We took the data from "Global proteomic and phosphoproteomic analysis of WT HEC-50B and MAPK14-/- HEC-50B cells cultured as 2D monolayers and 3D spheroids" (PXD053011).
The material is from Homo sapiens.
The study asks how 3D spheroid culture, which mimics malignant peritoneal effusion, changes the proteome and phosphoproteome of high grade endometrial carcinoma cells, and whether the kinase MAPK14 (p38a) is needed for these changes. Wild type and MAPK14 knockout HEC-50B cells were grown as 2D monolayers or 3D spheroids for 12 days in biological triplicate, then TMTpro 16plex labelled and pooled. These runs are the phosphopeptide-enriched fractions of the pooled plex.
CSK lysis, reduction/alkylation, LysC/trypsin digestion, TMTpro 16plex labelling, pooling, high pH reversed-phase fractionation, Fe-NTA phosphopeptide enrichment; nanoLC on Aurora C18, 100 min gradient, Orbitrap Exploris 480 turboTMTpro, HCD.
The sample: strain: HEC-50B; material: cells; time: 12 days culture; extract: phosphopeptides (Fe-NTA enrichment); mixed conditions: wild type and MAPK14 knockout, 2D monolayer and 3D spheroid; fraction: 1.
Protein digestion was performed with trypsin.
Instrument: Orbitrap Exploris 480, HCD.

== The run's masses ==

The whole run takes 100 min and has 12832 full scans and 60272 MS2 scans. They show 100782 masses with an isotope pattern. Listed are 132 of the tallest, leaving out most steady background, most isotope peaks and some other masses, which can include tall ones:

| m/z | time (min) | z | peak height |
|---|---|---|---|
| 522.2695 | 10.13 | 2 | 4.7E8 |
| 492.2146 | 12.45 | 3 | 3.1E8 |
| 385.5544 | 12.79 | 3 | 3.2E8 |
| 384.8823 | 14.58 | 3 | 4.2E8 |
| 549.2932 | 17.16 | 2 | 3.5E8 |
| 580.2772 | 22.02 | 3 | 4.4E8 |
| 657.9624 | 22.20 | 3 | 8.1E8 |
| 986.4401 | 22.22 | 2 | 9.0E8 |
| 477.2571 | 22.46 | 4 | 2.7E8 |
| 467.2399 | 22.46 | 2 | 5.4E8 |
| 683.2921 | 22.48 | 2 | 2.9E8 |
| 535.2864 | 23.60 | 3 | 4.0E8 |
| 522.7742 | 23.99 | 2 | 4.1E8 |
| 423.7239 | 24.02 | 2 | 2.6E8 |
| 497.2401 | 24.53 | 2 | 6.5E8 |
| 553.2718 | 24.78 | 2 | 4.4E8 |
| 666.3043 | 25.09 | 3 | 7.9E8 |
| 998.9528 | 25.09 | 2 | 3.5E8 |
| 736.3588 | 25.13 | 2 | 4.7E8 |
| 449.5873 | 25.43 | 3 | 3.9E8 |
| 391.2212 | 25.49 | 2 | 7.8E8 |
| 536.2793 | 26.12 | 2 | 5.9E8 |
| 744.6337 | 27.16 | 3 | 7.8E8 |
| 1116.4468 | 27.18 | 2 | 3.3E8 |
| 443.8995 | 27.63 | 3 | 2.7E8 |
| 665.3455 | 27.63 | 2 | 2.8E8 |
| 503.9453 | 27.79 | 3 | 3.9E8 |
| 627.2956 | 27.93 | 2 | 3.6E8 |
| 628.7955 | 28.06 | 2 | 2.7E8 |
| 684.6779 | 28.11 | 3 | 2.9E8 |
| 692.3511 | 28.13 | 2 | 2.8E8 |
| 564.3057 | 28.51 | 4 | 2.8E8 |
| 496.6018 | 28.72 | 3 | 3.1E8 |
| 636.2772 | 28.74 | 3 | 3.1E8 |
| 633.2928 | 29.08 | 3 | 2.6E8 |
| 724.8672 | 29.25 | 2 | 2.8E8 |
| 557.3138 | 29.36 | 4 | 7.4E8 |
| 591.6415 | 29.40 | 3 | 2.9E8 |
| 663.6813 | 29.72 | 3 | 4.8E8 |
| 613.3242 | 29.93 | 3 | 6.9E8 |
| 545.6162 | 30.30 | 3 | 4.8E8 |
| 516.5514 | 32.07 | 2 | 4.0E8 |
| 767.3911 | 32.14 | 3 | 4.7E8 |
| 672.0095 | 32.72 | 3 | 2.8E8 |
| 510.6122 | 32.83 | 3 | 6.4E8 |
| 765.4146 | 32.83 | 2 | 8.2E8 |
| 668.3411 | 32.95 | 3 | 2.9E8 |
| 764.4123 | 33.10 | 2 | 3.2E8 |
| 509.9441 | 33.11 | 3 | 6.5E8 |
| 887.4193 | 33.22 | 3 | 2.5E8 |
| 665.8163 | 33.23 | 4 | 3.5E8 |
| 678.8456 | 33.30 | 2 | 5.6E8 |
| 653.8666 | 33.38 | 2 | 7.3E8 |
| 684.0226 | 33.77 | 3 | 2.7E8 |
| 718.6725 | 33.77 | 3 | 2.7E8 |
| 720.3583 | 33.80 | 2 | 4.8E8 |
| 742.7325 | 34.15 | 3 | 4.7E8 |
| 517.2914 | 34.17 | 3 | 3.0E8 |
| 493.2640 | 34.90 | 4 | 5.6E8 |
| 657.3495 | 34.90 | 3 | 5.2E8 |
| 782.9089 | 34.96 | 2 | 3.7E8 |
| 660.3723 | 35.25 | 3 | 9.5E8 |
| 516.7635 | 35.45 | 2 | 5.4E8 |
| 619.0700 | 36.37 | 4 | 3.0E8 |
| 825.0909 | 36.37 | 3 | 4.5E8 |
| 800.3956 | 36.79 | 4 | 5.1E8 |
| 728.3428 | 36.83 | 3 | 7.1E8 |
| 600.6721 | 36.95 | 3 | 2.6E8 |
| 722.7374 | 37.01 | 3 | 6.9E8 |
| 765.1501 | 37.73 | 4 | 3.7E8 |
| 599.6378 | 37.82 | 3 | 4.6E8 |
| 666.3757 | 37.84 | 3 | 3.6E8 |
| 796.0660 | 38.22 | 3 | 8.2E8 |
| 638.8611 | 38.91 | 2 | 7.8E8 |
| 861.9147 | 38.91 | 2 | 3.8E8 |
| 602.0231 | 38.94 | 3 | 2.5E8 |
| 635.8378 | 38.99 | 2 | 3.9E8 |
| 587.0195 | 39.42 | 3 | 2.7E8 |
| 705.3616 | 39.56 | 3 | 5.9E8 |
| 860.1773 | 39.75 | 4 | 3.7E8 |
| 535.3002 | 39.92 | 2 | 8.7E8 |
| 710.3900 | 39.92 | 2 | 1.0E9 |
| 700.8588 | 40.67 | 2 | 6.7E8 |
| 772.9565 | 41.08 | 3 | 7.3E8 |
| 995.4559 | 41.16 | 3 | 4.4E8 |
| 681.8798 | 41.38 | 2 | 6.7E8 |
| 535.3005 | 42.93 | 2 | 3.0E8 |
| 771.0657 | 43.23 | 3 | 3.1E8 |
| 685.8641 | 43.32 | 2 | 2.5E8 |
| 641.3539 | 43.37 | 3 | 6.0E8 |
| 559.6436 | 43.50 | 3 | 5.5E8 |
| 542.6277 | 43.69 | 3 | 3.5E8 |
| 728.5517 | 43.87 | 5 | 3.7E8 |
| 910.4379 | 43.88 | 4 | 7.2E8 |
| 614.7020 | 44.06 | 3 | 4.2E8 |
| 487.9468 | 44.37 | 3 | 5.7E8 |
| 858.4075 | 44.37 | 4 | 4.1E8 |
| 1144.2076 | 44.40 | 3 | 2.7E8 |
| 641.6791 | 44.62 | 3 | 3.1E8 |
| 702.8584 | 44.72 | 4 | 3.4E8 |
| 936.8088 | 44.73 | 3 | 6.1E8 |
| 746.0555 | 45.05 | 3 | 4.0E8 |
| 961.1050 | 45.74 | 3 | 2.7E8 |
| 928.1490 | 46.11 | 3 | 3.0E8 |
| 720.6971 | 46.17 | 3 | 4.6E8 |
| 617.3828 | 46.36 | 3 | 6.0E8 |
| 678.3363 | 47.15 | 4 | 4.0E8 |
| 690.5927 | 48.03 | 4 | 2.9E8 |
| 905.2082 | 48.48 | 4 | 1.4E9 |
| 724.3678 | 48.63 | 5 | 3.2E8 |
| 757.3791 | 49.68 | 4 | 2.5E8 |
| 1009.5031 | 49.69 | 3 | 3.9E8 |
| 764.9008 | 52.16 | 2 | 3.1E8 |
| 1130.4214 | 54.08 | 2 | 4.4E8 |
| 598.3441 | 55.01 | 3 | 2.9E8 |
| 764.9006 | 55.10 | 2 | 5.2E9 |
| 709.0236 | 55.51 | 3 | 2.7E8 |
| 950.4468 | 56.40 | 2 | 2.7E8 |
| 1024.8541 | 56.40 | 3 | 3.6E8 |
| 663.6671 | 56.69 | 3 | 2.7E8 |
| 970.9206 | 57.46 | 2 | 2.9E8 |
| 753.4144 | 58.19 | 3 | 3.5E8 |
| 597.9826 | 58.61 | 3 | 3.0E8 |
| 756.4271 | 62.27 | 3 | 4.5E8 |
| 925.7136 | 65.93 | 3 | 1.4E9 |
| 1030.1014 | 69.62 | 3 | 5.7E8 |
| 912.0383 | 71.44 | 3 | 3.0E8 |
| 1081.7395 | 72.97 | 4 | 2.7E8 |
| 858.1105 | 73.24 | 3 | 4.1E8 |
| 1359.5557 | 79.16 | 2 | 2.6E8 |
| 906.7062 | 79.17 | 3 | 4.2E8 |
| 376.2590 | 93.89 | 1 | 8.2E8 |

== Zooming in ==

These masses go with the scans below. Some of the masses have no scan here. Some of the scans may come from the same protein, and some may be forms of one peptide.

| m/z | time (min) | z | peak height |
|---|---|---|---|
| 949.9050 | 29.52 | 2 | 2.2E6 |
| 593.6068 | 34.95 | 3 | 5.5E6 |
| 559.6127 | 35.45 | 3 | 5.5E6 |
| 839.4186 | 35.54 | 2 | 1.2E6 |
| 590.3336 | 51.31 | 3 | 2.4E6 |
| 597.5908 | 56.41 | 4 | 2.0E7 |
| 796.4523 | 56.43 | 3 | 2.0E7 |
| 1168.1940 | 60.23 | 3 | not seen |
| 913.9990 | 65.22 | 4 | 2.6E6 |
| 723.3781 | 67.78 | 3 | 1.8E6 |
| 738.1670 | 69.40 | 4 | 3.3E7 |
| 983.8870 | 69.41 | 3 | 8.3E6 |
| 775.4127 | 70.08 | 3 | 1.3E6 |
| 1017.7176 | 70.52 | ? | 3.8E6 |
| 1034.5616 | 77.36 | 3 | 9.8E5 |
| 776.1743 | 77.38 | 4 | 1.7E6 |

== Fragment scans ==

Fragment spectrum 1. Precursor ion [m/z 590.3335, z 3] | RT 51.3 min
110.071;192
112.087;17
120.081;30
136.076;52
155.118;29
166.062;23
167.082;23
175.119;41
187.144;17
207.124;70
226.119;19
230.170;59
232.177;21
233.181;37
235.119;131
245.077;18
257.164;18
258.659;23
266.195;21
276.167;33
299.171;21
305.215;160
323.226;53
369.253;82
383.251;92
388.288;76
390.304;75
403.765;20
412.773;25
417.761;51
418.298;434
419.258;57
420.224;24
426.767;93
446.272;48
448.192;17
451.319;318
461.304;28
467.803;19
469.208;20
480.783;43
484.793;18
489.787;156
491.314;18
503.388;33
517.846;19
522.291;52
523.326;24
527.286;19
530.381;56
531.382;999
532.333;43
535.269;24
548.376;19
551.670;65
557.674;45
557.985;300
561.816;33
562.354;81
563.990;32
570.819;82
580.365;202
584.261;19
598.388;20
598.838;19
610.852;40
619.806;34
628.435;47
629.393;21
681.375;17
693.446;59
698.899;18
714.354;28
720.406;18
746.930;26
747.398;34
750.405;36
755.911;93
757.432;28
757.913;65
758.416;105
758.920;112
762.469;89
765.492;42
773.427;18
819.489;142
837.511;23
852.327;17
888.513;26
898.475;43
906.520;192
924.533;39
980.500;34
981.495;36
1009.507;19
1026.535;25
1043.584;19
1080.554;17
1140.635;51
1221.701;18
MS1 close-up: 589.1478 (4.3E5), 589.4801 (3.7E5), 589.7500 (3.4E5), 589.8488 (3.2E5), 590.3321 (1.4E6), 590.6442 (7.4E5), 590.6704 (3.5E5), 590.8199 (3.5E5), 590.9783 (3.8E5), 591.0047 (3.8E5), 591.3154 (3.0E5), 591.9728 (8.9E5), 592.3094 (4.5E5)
What each peak is: 451.319 y1 +K[TMTpro]; 580.365 y2 +E; 693.446 y3 +I; 619.806 y8(2+); 418.298 b1 +[TMTpro]-I; 531.382 b2 +I; 628.435 b3 +P; 765.492 b4 +H; 383.251 b4(2+); 426.767 b5(2+) +S; 562.354 y2-H2O; 762.469 y4-H3PO4; 819.489 y5-H3PO4; 906.520 y6-H3PO4; 1043.584 y7-H3PO4; 522.291 y7-H3PO4(2+); 1140.635 y8-H3PO4; 570.819 y8-H3PO4(2+); 417.761 b5-H2O(2+); 446.272 b6-H2O(2+); 489.787 b7-H3PO4(2+); 610.852 b9-H3PO4(2+); 390.304 a1; 503.388 a2; 557.674 p-H3PO4(3+); 207.124 int(PH-CO); 235.119 int(PH); 110.071 imm. H; 305.215 intact tag
Proposed peptide: [TMTpro]-IIPHSGS[Phospho]IEK[TMTpro], probability 60% or [TMTpro]-IIPHS[Phospho]GSIEK[TMTpro], probability 40%

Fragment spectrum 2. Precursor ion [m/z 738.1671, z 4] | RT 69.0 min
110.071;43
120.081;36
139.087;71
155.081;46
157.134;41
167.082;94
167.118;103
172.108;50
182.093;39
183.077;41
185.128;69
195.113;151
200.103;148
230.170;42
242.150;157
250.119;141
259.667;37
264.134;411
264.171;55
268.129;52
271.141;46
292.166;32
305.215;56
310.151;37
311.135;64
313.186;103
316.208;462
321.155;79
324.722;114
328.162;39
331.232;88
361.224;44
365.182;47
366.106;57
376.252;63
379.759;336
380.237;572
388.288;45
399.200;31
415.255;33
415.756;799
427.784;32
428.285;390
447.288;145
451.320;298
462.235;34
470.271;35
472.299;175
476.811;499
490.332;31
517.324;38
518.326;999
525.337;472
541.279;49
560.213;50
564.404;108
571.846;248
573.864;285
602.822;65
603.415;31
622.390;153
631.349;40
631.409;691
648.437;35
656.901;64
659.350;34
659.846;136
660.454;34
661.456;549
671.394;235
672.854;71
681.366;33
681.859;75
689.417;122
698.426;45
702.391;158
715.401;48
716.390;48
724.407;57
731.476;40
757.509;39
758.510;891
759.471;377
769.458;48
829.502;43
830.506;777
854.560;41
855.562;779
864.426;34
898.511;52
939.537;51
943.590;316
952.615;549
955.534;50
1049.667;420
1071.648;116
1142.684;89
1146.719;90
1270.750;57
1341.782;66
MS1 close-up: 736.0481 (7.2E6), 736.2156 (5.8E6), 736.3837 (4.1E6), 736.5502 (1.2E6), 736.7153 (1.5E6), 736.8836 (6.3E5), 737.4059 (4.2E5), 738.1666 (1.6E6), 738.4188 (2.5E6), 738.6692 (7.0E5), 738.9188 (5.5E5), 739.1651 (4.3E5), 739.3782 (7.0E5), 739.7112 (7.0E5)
What each peak is: 451.320 y1 +K[TMTpro]; 564.404 y2 +L; 661.456 y3 +P; 331.232 y3(2+); 758.510 y4 +P; 379.759 y4(2+); 855.562 y5 +P; 428.285 y5(2+); 952.615 y6 +P; 476.811 y6(2+); 1049.667 y7 +P; 525.337 y7(2+); 1146.719 y8 +P; 573.864 y8(2+); 622.390 y9(2+) +P; 376.252 b1 +[TMTpro]-A; 447.288 b2 +A; 518.326 b3 +A; 631.409 b4 +L; 759.471 b5 +Q; 830.506 b6 +A; 943.590 b7 +L; 1071.648 b8 +Q; 1142.684 b9 +A; 1270.750 b10 +Q; 1341.782 b11 +A; 656.901 y10-H3PO4(2+); 490.332 a3; 603.415 a4; 731.476 a5; 157.134 int(AL-CO); 167.118 int(PP-CO); 172.108 int(QA-CO); 185.128 int(AL); 195.113 int(PP); 200.103 int(QA); 242.150 int(LQ); 271.141 int(AQA); 292.166 int(PPP); 313.186 int(ALQ); 328.162 int(QAQ); 366.106 int(PTS[Phospho]); 399.200 int(QAQA); 560.213 int(PTS[Phospho]PP); 305.215 intact tag
Proposed peptide: [TMTpro]-AAALQALQAQAPTS[Phospho]PPPPPPPLK[TMTpro], probability 95%

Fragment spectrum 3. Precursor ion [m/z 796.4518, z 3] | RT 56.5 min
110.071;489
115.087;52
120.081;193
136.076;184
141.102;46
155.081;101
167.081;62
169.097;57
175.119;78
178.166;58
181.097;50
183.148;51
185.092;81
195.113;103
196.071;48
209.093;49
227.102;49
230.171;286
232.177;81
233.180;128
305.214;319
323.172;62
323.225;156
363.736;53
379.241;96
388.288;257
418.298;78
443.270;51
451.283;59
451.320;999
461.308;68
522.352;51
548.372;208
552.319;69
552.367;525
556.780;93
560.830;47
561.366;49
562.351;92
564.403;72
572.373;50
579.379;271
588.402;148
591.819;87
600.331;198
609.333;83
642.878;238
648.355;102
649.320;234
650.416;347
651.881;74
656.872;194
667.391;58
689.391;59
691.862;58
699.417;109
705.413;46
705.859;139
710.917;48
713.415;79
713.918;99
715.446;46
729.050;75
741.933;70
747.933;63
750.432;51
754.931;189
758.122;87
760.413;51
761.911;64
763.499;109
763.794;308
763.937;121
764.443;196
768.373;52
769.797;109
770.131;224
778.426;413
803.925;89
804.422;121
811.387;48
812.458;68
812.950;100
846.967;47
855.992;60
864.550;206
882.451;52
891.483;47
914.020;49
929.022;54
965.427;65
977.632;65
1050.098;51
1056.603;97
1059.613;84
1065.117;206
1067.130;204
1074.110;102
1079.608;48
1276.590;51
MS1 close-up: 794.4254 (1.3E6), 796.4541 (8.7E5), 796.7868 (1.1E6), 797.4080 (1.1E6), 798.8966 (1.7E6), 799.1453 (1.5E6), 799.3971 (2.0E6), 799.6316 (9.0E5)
What each peak is: 451.320 y1 +K[TMTpro]; 579.379 y2 +Q; 650.416 y3 +A; 763.499 y4 +L; 864.550 y5 +T; 977.632 y6 +L; 556.780 b6(2+); 649.320 b8(2+) +AN; 705.859 b9(2+) +L; 561.366 y2-H2O; 562.351 y2-NH3; 379.241 b4-H3PO4(2+); 443.270 b5-H3PO4(2+); 600.331 b8-H3PO4(2+); 656.872 b9-H3PO4(2+); 713.415 b10-H3PO4(2+); 763.937 b11-H3PO4(2+); 803.925 b11-H2O(2+); 804.422 b11-NH3(2+); 763.794 p-H3PO4(3+); 305.214 intact tag; 713.918 b10-H3PO4(2+) M+1; 764.443 b11-H3PO4(2+) M+1
Proposed peptide: [TMTpro]-RRAS[Phospho]QEANLLTLAQK[TMTpro], probability 99%

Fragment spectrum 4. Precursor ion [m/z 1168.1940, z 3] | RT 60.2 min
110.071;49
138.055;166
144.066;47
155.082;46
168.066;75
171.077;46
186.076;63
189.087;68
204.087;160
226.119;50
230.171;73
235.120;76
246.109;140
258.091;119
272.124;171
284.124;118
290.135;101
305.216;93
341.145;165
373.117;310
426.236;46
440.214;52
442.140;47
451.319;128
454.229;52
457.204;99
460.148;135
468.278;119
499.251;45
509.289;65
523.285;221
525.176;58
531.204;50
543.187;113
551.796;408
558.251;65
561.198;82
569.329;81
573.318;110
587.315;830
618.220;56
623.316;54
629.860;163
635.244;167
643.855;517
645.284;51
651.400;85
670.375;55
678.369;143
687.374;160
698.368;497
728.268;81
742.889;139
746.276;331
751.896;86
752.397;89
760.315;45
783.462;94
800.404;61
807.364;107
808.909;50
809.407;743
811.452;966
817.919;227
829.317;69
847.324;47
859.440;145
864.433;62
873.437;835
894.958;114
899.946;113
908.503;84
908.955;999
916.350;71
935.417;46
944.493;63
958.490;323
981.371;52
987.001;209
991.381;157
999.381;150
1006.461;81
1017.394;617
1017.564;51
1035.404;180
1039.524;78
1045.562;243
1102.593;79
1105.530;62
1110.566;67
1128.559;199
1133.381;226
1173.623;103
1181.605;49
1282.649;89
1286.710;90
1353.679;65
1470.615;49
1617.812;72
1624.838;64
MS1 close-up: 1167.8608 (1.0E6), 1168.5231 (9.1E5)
What each peak is: 1133.381 y10; 468.278 b1 +[TMTpro]-Y; 569.329 b2 +T; 698.368 b3 +E; 811.452 b4 +L; 908.503 b5 +P; 1045.562 b6 +H; 523.285 b6(2+); 1102.593 b7 +G; 551.796 b7(2+); 1173.623 b8 +A; 587.315 b8(2+); 1286.710 b9 +I; 643.855 b9(2+); 687.374 b10(2+) +S; 751.896 b11(2+) +E; 1617.812 b12 +D; 809.407 b12(2+); 873.437 b13(2+) +Q; 908.955 b14(2+) +A; 958.490 b15(2+) +V; 987.001 b16(2+) +G; 1128.559 b19(2+) +PAD; 189.087 y2-H2O; 290.135 y3-H2O; 1035.404 y10-H3PO4; 678.369 b10-H2O(2+); 742.889 b11-H2O(2+); 800.404 b12-H2O(2+); 864.433 b13-H2O(2+); 899.946 b14-H2O(2+); 670.375 a3; 783.462 a4; 1017.564 a6; 155.082 int(GP); 226.119 int(GPA); 235.120 int(PH); 258.091 int(PC[Carbamidomethyl]); 284.124 int(PAD); 341.145 int(GPAD); 373.117 int(PC[Carbamidomethyl]D); 110.071 imm. H; 305.216 intact tag; 752.397 b11(2+) M+1
Proposed peptide: [TMTpro]-YTELPHGAISEDQAVGPADIPC[Carbamidomethyl]DS[Phospho]TGQTST at M+1, probability 40% or [TMTpro]-YTELPHGAISEDQAVGPADIPC[Carbamidomethyl]DST[Phospho]GQTST at M+1, probability 20% or [TMTpro]-YTELPHGAISEDQAVGPADIPC[Carbamidomethyl]DSTGQTST[Phospho] at M+1, probability 15% or [TMTpro]-YTELPHGAISEDQAVGPADIPC[Carbamidomethyl]DSTGQTS[Phospho]T at M+1, probability 15% or none of these, probability 10%

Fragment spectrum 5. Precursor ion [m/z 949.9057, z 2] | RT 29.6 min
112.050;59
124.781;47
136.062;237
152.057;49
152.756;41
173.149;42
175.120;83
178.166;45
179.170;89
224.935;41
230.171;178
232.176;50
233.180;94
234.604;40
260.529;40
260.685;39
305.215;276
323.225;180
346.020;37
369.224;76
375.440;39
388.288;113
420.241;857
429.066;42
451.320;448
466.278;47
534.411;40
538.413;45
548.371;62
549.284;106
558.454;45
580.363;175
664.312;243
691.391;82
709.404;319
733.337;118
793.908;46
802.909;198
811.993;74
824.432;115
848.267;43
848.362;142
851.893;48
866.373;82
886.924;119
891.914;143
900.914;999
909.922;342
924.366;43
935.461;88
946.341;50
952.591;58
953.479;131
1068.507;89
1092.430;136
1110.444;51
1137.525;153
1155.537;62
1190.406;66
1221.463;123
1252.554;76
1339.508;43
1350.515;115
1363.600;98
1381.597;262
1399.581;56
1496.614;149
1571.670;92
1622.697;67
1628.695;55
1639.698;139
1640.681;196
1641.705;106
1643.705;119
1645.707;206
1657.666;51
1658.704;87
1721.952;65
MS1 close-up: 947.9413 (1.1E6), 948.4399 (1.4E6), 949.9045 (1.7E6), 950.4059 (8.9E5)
What each peak is: 451.320 y1 +K[TMTpro]; 580.363 y2 +E; 709.404 y3 +E; 824.432 y4 +D; 953.479 y5 +E; 1068.507 y6 +D; 946.341 b5; 1190.406 b7 +ED; 691.391 y3-H2O; 935.461 y5-H2O; 733.337 b4-H3PO4; 848.362 b5-H3PO4; 1092.430 b7-H3PO4; 1221.463 b8-H3PO4; 1350.515 b9-H3PO4; 900.914 p-H3PO4(2+); 305.215 intact tag
Proposed peptide: [TMTpro]-ES[Phospho]DDDEDEEK[TMTpro], probability 65% or [TMTpro]-ES[Phospho]DDEDDEEK[TMTpro], probability 10% or none of these, probability 25%

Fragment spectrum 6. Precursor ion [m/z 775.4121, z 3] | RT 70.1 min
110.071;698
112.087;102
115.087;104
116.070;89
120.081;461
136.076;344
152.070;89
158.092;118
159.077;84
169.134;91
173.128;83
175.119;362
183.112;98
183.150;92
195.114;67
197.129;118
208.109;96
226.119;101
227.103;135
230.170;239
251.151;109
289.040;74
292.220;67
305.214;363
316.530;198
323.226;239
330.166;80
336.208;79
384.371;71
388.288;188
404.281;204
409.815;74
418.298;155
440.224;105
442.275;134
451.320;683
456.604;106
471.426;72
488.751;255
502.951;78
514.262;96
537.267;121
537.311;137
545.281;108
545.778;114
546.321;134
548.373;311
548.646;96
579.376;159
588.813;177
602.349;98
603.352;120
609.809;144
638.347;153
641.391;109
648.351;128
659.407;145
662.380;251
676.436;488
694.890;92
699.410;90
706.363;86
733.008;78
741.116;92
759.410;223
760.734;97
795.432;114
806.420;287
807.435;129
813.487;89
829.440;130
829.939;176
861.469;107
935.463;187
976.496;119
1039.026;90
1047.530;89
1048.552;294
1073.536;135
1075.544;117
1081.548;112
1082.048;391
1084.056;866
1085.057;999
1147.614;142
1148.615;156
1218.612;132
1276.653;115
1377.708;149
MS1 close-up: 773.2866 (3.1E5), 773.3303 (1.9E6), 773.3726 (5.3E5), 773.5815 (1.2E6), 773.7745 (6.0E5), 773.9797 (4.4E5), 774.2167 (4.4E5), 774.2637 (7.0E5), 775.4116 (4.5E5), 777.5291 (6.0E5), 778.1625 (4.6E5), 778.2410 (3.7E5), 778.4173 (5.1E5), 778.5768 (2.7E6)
What each peak is: 175.119 y1 +R; 648.351 y5; 806.420 y7 +AS; 935.463 y8 +E; 1048.552 y9 +L; 1147.614 y10 +V; 1276.653 y11 +E; 1377.708 y12 +T; 404.281 b1 +[TMTpro]-V; 588.813 b7(2+); 638.347 b8(2+) +V; 694.890 b9(2+) +L; 759.410 b10(2+) +E; 158.092 y1-NH3; 336.208 b3-NH3(2+); 829.440 b12-H2O(2+); 829.939 b12-NH3(2+); 112.087 imm. R-NH3; 305.214 intact tag; 1148.615 y10 M+1
Proposed peptide: [TMTpro]-VQREETEVLEASLC[Carbamidomethyl]SLR at M+1, probability 99%

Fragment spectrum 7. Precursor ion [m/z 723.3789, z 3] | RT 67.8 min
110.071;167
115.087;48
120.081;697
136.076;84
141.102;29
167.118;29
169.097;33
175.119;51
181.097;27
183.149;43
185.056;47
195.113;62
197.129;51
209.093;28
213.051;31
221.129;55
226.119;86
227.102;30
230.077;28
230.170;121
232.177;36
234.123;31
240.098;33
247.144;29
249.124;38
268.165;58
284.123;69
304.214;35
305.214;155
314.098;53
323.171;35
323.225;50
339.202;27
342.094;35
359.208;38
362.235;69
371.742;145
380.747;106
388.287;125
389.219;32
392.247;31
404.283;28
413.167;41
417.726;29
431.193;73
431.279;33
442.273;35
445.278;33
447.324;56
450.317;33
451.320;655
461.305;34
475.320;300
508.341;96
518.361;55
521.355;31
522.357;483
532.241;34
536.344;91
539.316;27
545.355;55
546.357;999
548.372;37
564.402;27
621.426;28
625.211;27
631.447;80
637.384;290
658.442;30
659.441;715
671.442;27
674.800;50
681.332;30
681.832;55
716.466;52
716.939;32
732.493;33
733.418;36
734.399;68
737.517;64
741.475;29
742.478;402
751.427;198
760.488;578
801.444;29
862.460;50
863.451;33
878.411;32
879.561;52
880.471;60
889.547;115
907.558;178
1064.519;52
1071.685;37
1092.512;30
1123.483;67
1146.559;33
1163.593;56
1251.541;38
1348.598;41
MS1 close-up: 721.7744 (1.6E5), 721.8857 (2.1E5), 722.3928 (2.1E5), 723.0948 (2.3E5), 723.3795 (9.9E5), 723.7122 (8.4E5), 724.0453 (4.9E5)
What each peak is: 451.320 y1 +K[TMTpro]; 522.357 y2 +A; 637.384 y3 +D; 751.427 y4 +N; 880.471 y5 +E; 362.235 b1 +[TMTpro]-G; 475.320 b2 +L; 546.357 b3 +A; 659.441 b4 +I; 760.488 b5 +T; 907.558 b6 +F; 733.418 y4-H2O; 734.399 y4-NH3; 862.460 y5-H2O; 1064.519 y7-H3PO4; 1163.593 y8-H3PO4; 742.478 b5-H2O; 889.547 b6-H2O; 447.324 a2; 518.361 a3; 631.447 a4; 732.493 a5; 879.561 a6; 221.129 int(TF-CO); 230.077 int(ND); 247.144 int(FV); 249.124 int(TF); 120.081 imm. F; 305.214 intact tag
Proposed peptide: [TMTpro]-GLAITFVS[Phospho]DENDAK[TMTpro], probability 99%

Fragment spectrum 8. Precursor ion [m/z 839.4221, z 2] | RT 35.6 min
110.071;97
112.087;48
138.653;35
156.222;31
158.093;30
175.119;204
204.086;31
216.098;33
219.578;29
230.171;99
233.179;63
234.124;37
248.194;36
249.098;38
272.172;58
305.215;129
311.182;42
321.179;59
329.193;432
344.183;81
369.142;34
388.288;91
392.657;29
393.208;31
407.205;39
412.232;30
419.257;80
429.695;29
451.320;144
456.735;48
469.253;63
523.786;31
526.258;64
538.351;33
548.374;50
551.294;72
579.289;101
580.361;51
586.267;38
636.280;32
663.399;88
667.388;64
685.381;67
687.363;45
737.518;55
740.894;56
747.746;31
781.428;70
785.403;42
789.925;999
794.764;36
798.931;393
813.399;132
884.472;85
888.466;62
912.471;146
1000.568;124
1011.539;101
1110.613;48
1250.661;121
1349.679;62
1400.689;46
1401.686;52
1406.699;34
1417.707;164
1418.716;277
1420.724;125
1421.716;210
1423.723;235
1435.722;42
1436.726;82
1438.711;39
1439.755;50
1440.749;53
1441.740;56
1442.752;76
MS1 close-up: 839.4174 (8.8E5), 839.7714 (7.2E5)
What each peak is: 175.119 y1 +R; 329.193 y3 +PG; 419.257 b1 +[TMTpro]-N; 579.289 b2 +C[Carbamidomethyl]; 813.399 b4 +PH; 912.471 b5 +V; 1011.539 b6 +V; 1110.613 b7 +V; 158.093 y1-NH3; 311.182 y3-H2O; 412.232 y4-H3PO4; 469.253 y5-H3PO4; 667.388 y7-H3PO4; 1000.568 y10-H3PO4; 1250.661 b9-H3PO4; 551.294 a2; 785.403 a4; 884.472 a5; 789.925 p-H3PO4(2+); 110.071 imm. H; 112.087 imm. R-NH3; 305.215 intact tag
Proposed peptide: [TMTpro]-NC[Carbamidomethyl]PHVVVGT[Phospho]PGR at M+1, probability 99%

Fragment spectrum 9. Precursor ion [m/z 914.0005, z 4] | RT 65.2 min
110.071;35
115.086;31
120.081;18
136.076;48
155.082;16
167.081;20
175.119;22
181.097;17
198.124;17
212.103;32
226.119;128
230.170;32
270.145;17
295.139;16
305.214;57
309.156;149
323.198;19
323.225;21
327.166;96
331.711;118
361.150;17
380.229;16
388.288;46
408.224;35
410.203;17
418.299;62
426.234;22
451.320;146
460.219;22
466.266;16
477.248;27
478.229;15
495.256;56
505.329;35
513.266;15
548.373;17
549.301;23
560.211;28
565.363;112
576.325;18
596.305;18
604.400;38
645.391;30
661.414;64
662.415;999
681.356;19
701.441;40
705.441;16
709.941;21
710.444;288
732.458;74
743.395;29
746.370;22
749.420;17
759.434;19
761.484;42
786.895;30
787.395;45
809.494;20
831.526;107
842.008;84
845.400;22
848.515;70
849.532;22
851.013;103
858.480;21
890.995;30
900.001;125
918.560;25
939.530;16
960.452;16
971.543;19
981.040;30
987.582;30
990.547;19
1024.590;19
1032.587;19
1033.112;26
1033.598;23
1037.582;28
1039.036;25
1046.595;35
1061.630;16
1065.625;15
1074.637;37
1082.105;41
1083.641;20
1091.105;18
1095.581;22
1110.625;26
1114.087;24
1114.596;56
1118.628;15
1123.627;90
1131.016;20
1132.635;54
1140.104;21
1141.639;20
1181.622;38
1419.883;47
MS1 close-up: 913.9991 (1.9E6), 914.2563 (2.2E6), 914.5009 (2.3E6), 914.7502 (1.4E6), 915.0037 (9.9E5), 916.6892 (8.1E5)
What each peak is: 451.320 y1 +K[TMTpro]; 565.363 y2 +N; 662.415 y3 +P; 331.711 y3(2+); 761.484 y4 +V; 848.515 y5 +S; 418.299 b1 +[TMTpro]-L; 505.329 b2 +S; 604.400 b3 +V; 661.414 b4 +G; 732.458 b5 +A; 831.526 b6 +V; 918.560 b7 +S; 759.434 b9(2+) +S[Phospho]K[TMTpro]; 858.480 b11(2+) +PT; 1140.104 b16(2+); 645.391 y3-NH3; 323.198 y3-NH3(2+); 987.582 b8-H3PO4; 1419.883 b9-H3PO4; 710.444 b9-H3PO4(2+); 809.494 b11-H3PO4(2+); 900.001 b12-H3PO4(2+); 1039.036 b14-H2O(2+); 1095.581 b15-H2O(2+); 1091.105 b16-H3PO4(2+); 1141.639 b17-H3PO4(2+); 1181.622 b17-H2O(2+); 198.124 int(PQ-CO); 212.103 int(PN); 226.119 int(PQ); 270.145 int(ATP); 309.156 int(TPQ-H2O); 327.166 int(TPQ); 426.234 int(PQTV); 513.266 int(PQTVS); 305.214 intact tag
Proposed peptide: [TMTpro]-LSVGAVSS[Phospho]K[TMTpro]PTT[Phospho]PTIATPQTVSVPNK[TMTpro], probability 80% or [TMTpro]-LSVGAVS[Phospho]SK[TMTpro]PTT[Phospho]PTIATPQTVSVPNK[TMTpro], probability 10%

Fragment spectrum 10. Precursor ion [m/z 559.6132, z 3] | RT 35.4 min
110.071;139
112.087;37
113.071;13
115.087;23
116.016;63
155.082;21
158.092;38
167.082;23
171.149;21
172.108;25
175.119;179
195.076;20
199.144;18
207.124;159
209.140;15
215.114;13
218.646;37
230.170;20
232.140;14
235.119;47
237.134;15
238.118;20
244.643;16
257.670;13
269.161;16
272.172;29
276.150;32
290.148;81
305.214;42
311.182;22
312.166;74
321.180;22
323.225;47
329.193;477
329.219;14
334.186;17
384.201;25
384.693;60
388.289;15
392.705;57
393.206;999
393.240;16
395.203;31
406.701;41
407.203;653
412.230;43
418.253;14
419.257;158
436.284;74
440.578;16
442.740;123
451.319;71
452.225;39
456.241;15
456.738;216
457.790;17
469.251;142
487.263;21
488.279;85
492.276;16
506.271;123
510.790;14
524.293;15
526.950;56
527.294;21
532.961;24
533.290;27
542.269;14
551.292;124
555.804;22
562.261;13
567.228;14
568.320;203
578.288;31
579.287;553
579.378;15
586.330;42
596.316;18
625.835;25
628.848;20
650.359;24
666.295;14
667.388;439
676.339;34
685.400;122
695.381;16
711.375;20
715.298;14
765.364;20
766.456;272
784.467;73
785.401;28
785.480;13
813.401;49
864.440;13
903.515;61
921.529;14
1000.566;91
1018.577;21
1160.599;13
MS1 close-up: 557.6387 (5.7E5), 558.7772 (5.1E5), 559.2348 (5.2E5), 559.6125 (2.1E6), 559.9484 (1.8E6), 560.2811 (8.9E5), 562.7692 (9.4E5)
What each peak is: 175.119 y1 +R; 232.140 y2 +G; 329.193 y3 +P; 567.228 y5 +GT[Phospho]; 666.295 y6 +V; 765.364 y7 +V; 864.440 y8 +V; 419.257 b1 +[TMTpro]-N; 579.287 b2 +C[Carbamidomethyl]; 676.339 b3 +P; 813.401 b4 +H; 407.203 b4(2+); 456.738 b5(2+) +V; 506.271 b6(2+) +V; 555.804 b7(2+) +V; 158.092 y1-NH3; 215.114 y2-NH3; 311.182 y3-H2O; 312.166 y3-NH3; 412.230 y4-H3PO4; 469.251 y5-H3PO4; 568.320 y6-H3PO4; 667.388 y7-H3PO4; 766.456 y8-H3PO4; 903.515 y9-H3PO4; 1000.566 y10-H3PO4; 1160.599 y11-H3PO4; 562.261 b2-NH3; 625.835 b9-H3PO4(2+); 551.292 a2; 785.401 a4; 526.950 p-H3PO4(3+); 155.082 int(PG); 171.149 int(VV-CO); 199.144 int(VV); 207.124 int(PH-CO); 209.140 int(HV-CO); 235.119 int(PH); 237.134 int(HV); 334.186 int(PHV); 110.071 imm. H; 112.087 imm. R-NH3; 305.214 intact tag
Proposed peptide: [TMTpro]-NC[Carbamidomethyl]PHVVVGT[Phospho]PGR, probability 99%

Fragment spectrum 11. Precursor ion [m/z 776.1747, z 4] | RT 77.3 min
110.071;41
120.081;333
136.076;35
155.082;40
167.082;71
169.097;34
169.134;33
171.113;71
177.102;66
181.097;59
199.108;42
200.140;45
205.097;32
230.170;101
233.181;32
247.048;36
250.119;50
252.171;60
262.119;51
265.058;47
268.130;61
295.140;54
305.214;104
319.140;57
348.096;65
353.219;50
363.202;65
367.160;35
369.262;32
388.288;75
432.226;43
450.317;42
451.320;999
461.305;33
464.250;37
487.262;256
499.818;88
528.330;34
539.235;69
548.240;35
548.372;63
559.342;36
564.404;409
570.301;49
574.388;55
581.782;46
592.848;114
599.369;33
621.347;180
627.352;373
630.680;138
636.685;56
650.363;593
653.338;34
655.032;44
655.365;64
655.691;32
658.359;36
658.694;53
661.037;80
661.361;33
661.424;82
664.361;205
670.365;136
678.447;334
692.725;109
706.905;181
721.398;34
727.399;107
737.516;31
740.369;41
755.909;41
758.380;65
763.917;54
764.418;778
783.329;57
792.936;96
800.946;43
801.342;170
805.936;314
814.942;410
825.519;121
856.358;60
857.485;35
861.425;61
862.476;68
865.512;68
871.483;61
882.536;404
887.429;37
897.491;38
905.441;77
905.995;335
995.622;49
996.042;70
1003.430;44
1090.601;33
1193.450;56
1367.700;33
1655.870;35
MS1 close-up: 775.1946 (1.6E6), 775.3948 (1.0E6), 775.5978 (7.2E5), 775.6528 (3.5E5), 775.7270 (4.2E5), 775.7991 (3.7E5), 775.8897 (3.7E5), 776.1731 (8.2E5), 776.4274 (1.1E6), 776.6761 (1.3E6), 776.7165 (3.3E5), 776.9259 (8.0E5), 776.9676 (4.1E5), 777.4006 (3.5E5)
What each peak is: 451.320 y1 +K[TMTpro]; 564.404 y2 +I; 678.447 y3 +N; 825.519 y4 +F; 882.536 y5 +G; 995.622 y6 +L; 737.516 b1 +[TMTpro]-K[TMTpro]; 369.262 b1(2+); 499.818 b3(2+) +FN; 528.330 b4(2+) +G; 592.848 b5(2+) +E; 650.363 b6(2+) +D; 706.905 b7(2+) +I; 764.418 b8(2+) +D; 814.942 b9(2+) +T; 871.483 b10(2+) +I; 661.424 y3-NH3; 865.512 y5-NH3; 755.909 b8-NH3(2+); 805.936 b9-H2O(2+); 862.476 b10-H2O(2+); 905.995 b11-H3PO4(2+); 171.113 int(LG); 177.102 int(GF-CO); 181.097 int(PT-H2O); 199.108 int(PT); 205.097 int(GF); 247.048 int(S[Phospho]P-H2O); 262.119 int(FN); 265.058 int(S[Phospho]P); 319.140 int(FNG); 432.226 int(LGFN); 120.081 imm. F; 305.214 intact tag
Proposed peptide: [TMTpro]-K[TMTpro]FNGEDIDTIS[Phospho]PTLGFNIK[TMTpro], probability 85% or [TMTpro]-K[TMTpro]FNGEDIDT[Phospho]ISPTLGFNIK[TMTpro], probability 10%

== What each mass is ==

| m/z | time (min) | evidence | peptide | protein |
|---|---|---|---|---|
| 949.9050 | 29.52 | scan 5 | [TMTpro]-ES[Phospho]DDDEDEEK[TMTpro] (uncertain) | - |
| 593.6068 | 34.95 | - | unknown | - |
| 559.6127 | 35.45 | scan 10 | [TMTpro]-NC[Carbamidomethyl]PHVVVGT[Phospho]PGR | DDX39A |
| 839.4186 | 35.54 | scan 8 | [TMTpro]-NC[Carbamidomethyl]PHVVVGT[Phospho]PGR at M+1 | DDX39A |
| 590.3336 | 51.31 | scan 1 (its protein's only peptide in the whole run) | [TMTpro]-IIPHSGS[Phospho]IEK[TMTpro] (site uncertain) | ZNF830 (rests on one peptide) |
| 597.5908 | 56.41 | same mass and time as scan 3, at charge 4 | [TMTpro]-RRAS[Phospho]QEANLLTLAQK[TMTpro] | MIDEAS |
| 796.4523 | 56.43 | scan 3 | [TMTpro]-RRAS[Phospho]QEANLLTLAQK[TMTpro] | MIDEAS |
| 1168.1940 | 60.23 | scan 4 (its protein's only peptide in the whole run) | [TMTpro]-YTELPHGAISEDQAVGPADIPC[Carbamidomethyl]DS[Phospho]TGQTST at M+1 (site uncertain) | DCTPP1 (rests on one peptide) |
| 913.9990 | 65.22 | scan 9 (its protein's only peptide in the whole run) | [TMTpro]-LSVGAVSS[Phospho]K[TMTpro]PTT[Phospho]PTIATPQTVSVPNK[TMTpro] (site uncertain) | TAF9B (rests on one peptide) |
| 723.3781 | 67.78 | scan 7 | [TMTpro]-GLAITFVS[Phospho]DENDAK[TMTpro] | DDX39A (or a close relative) |
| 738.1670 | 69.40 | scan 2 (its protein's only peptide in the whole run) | [TMTpro]-AAALQALQAQAPTS[Phospho]PPPPPPPLK[TMTpro] | ZNF579 (rests on one peptide) |
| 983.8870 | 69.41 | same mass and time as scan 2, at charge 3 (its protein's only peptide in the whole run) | [TMTpro]-AAALQALQAQAPTS[Phospho]PPPPPPPLK[TMTpro] | ZNF579 (rests on one peptide) |
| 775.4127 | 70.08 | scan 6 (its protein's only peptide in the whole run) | [TMTpro]-VQREETEVLEASLC[Carbamidomethyl]SLR at M+1 | RABEP2 (rests on one peptide) |
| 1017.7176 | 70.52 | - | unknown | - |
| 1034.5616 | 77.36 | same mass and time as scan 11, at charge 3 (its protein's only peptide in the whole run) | [TMTpro]-K[TMTpro]FNGEDIDTIS[Phospho]PTLGFNIK[TMTpro] (site uncertain) | ARL2 (rests on one peptide) |
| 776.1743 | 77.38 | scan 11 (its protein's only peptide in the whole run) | [TMTpro]-K[TMTpro]FNGEDIDTIS[Phospho]PTLGFNIK[TMTpro] (site uncertain) | ARL2 (rests on one peptide) |

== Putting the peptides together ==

- Scans 7, 8 and 10: 2 peptides of ATP-dependent RNA helicase DDX39A (DDX39A, O00148). These scans cover residues 163-174 and 384-397 of its 427 residues. 1 of the peptides could also come from a close relative.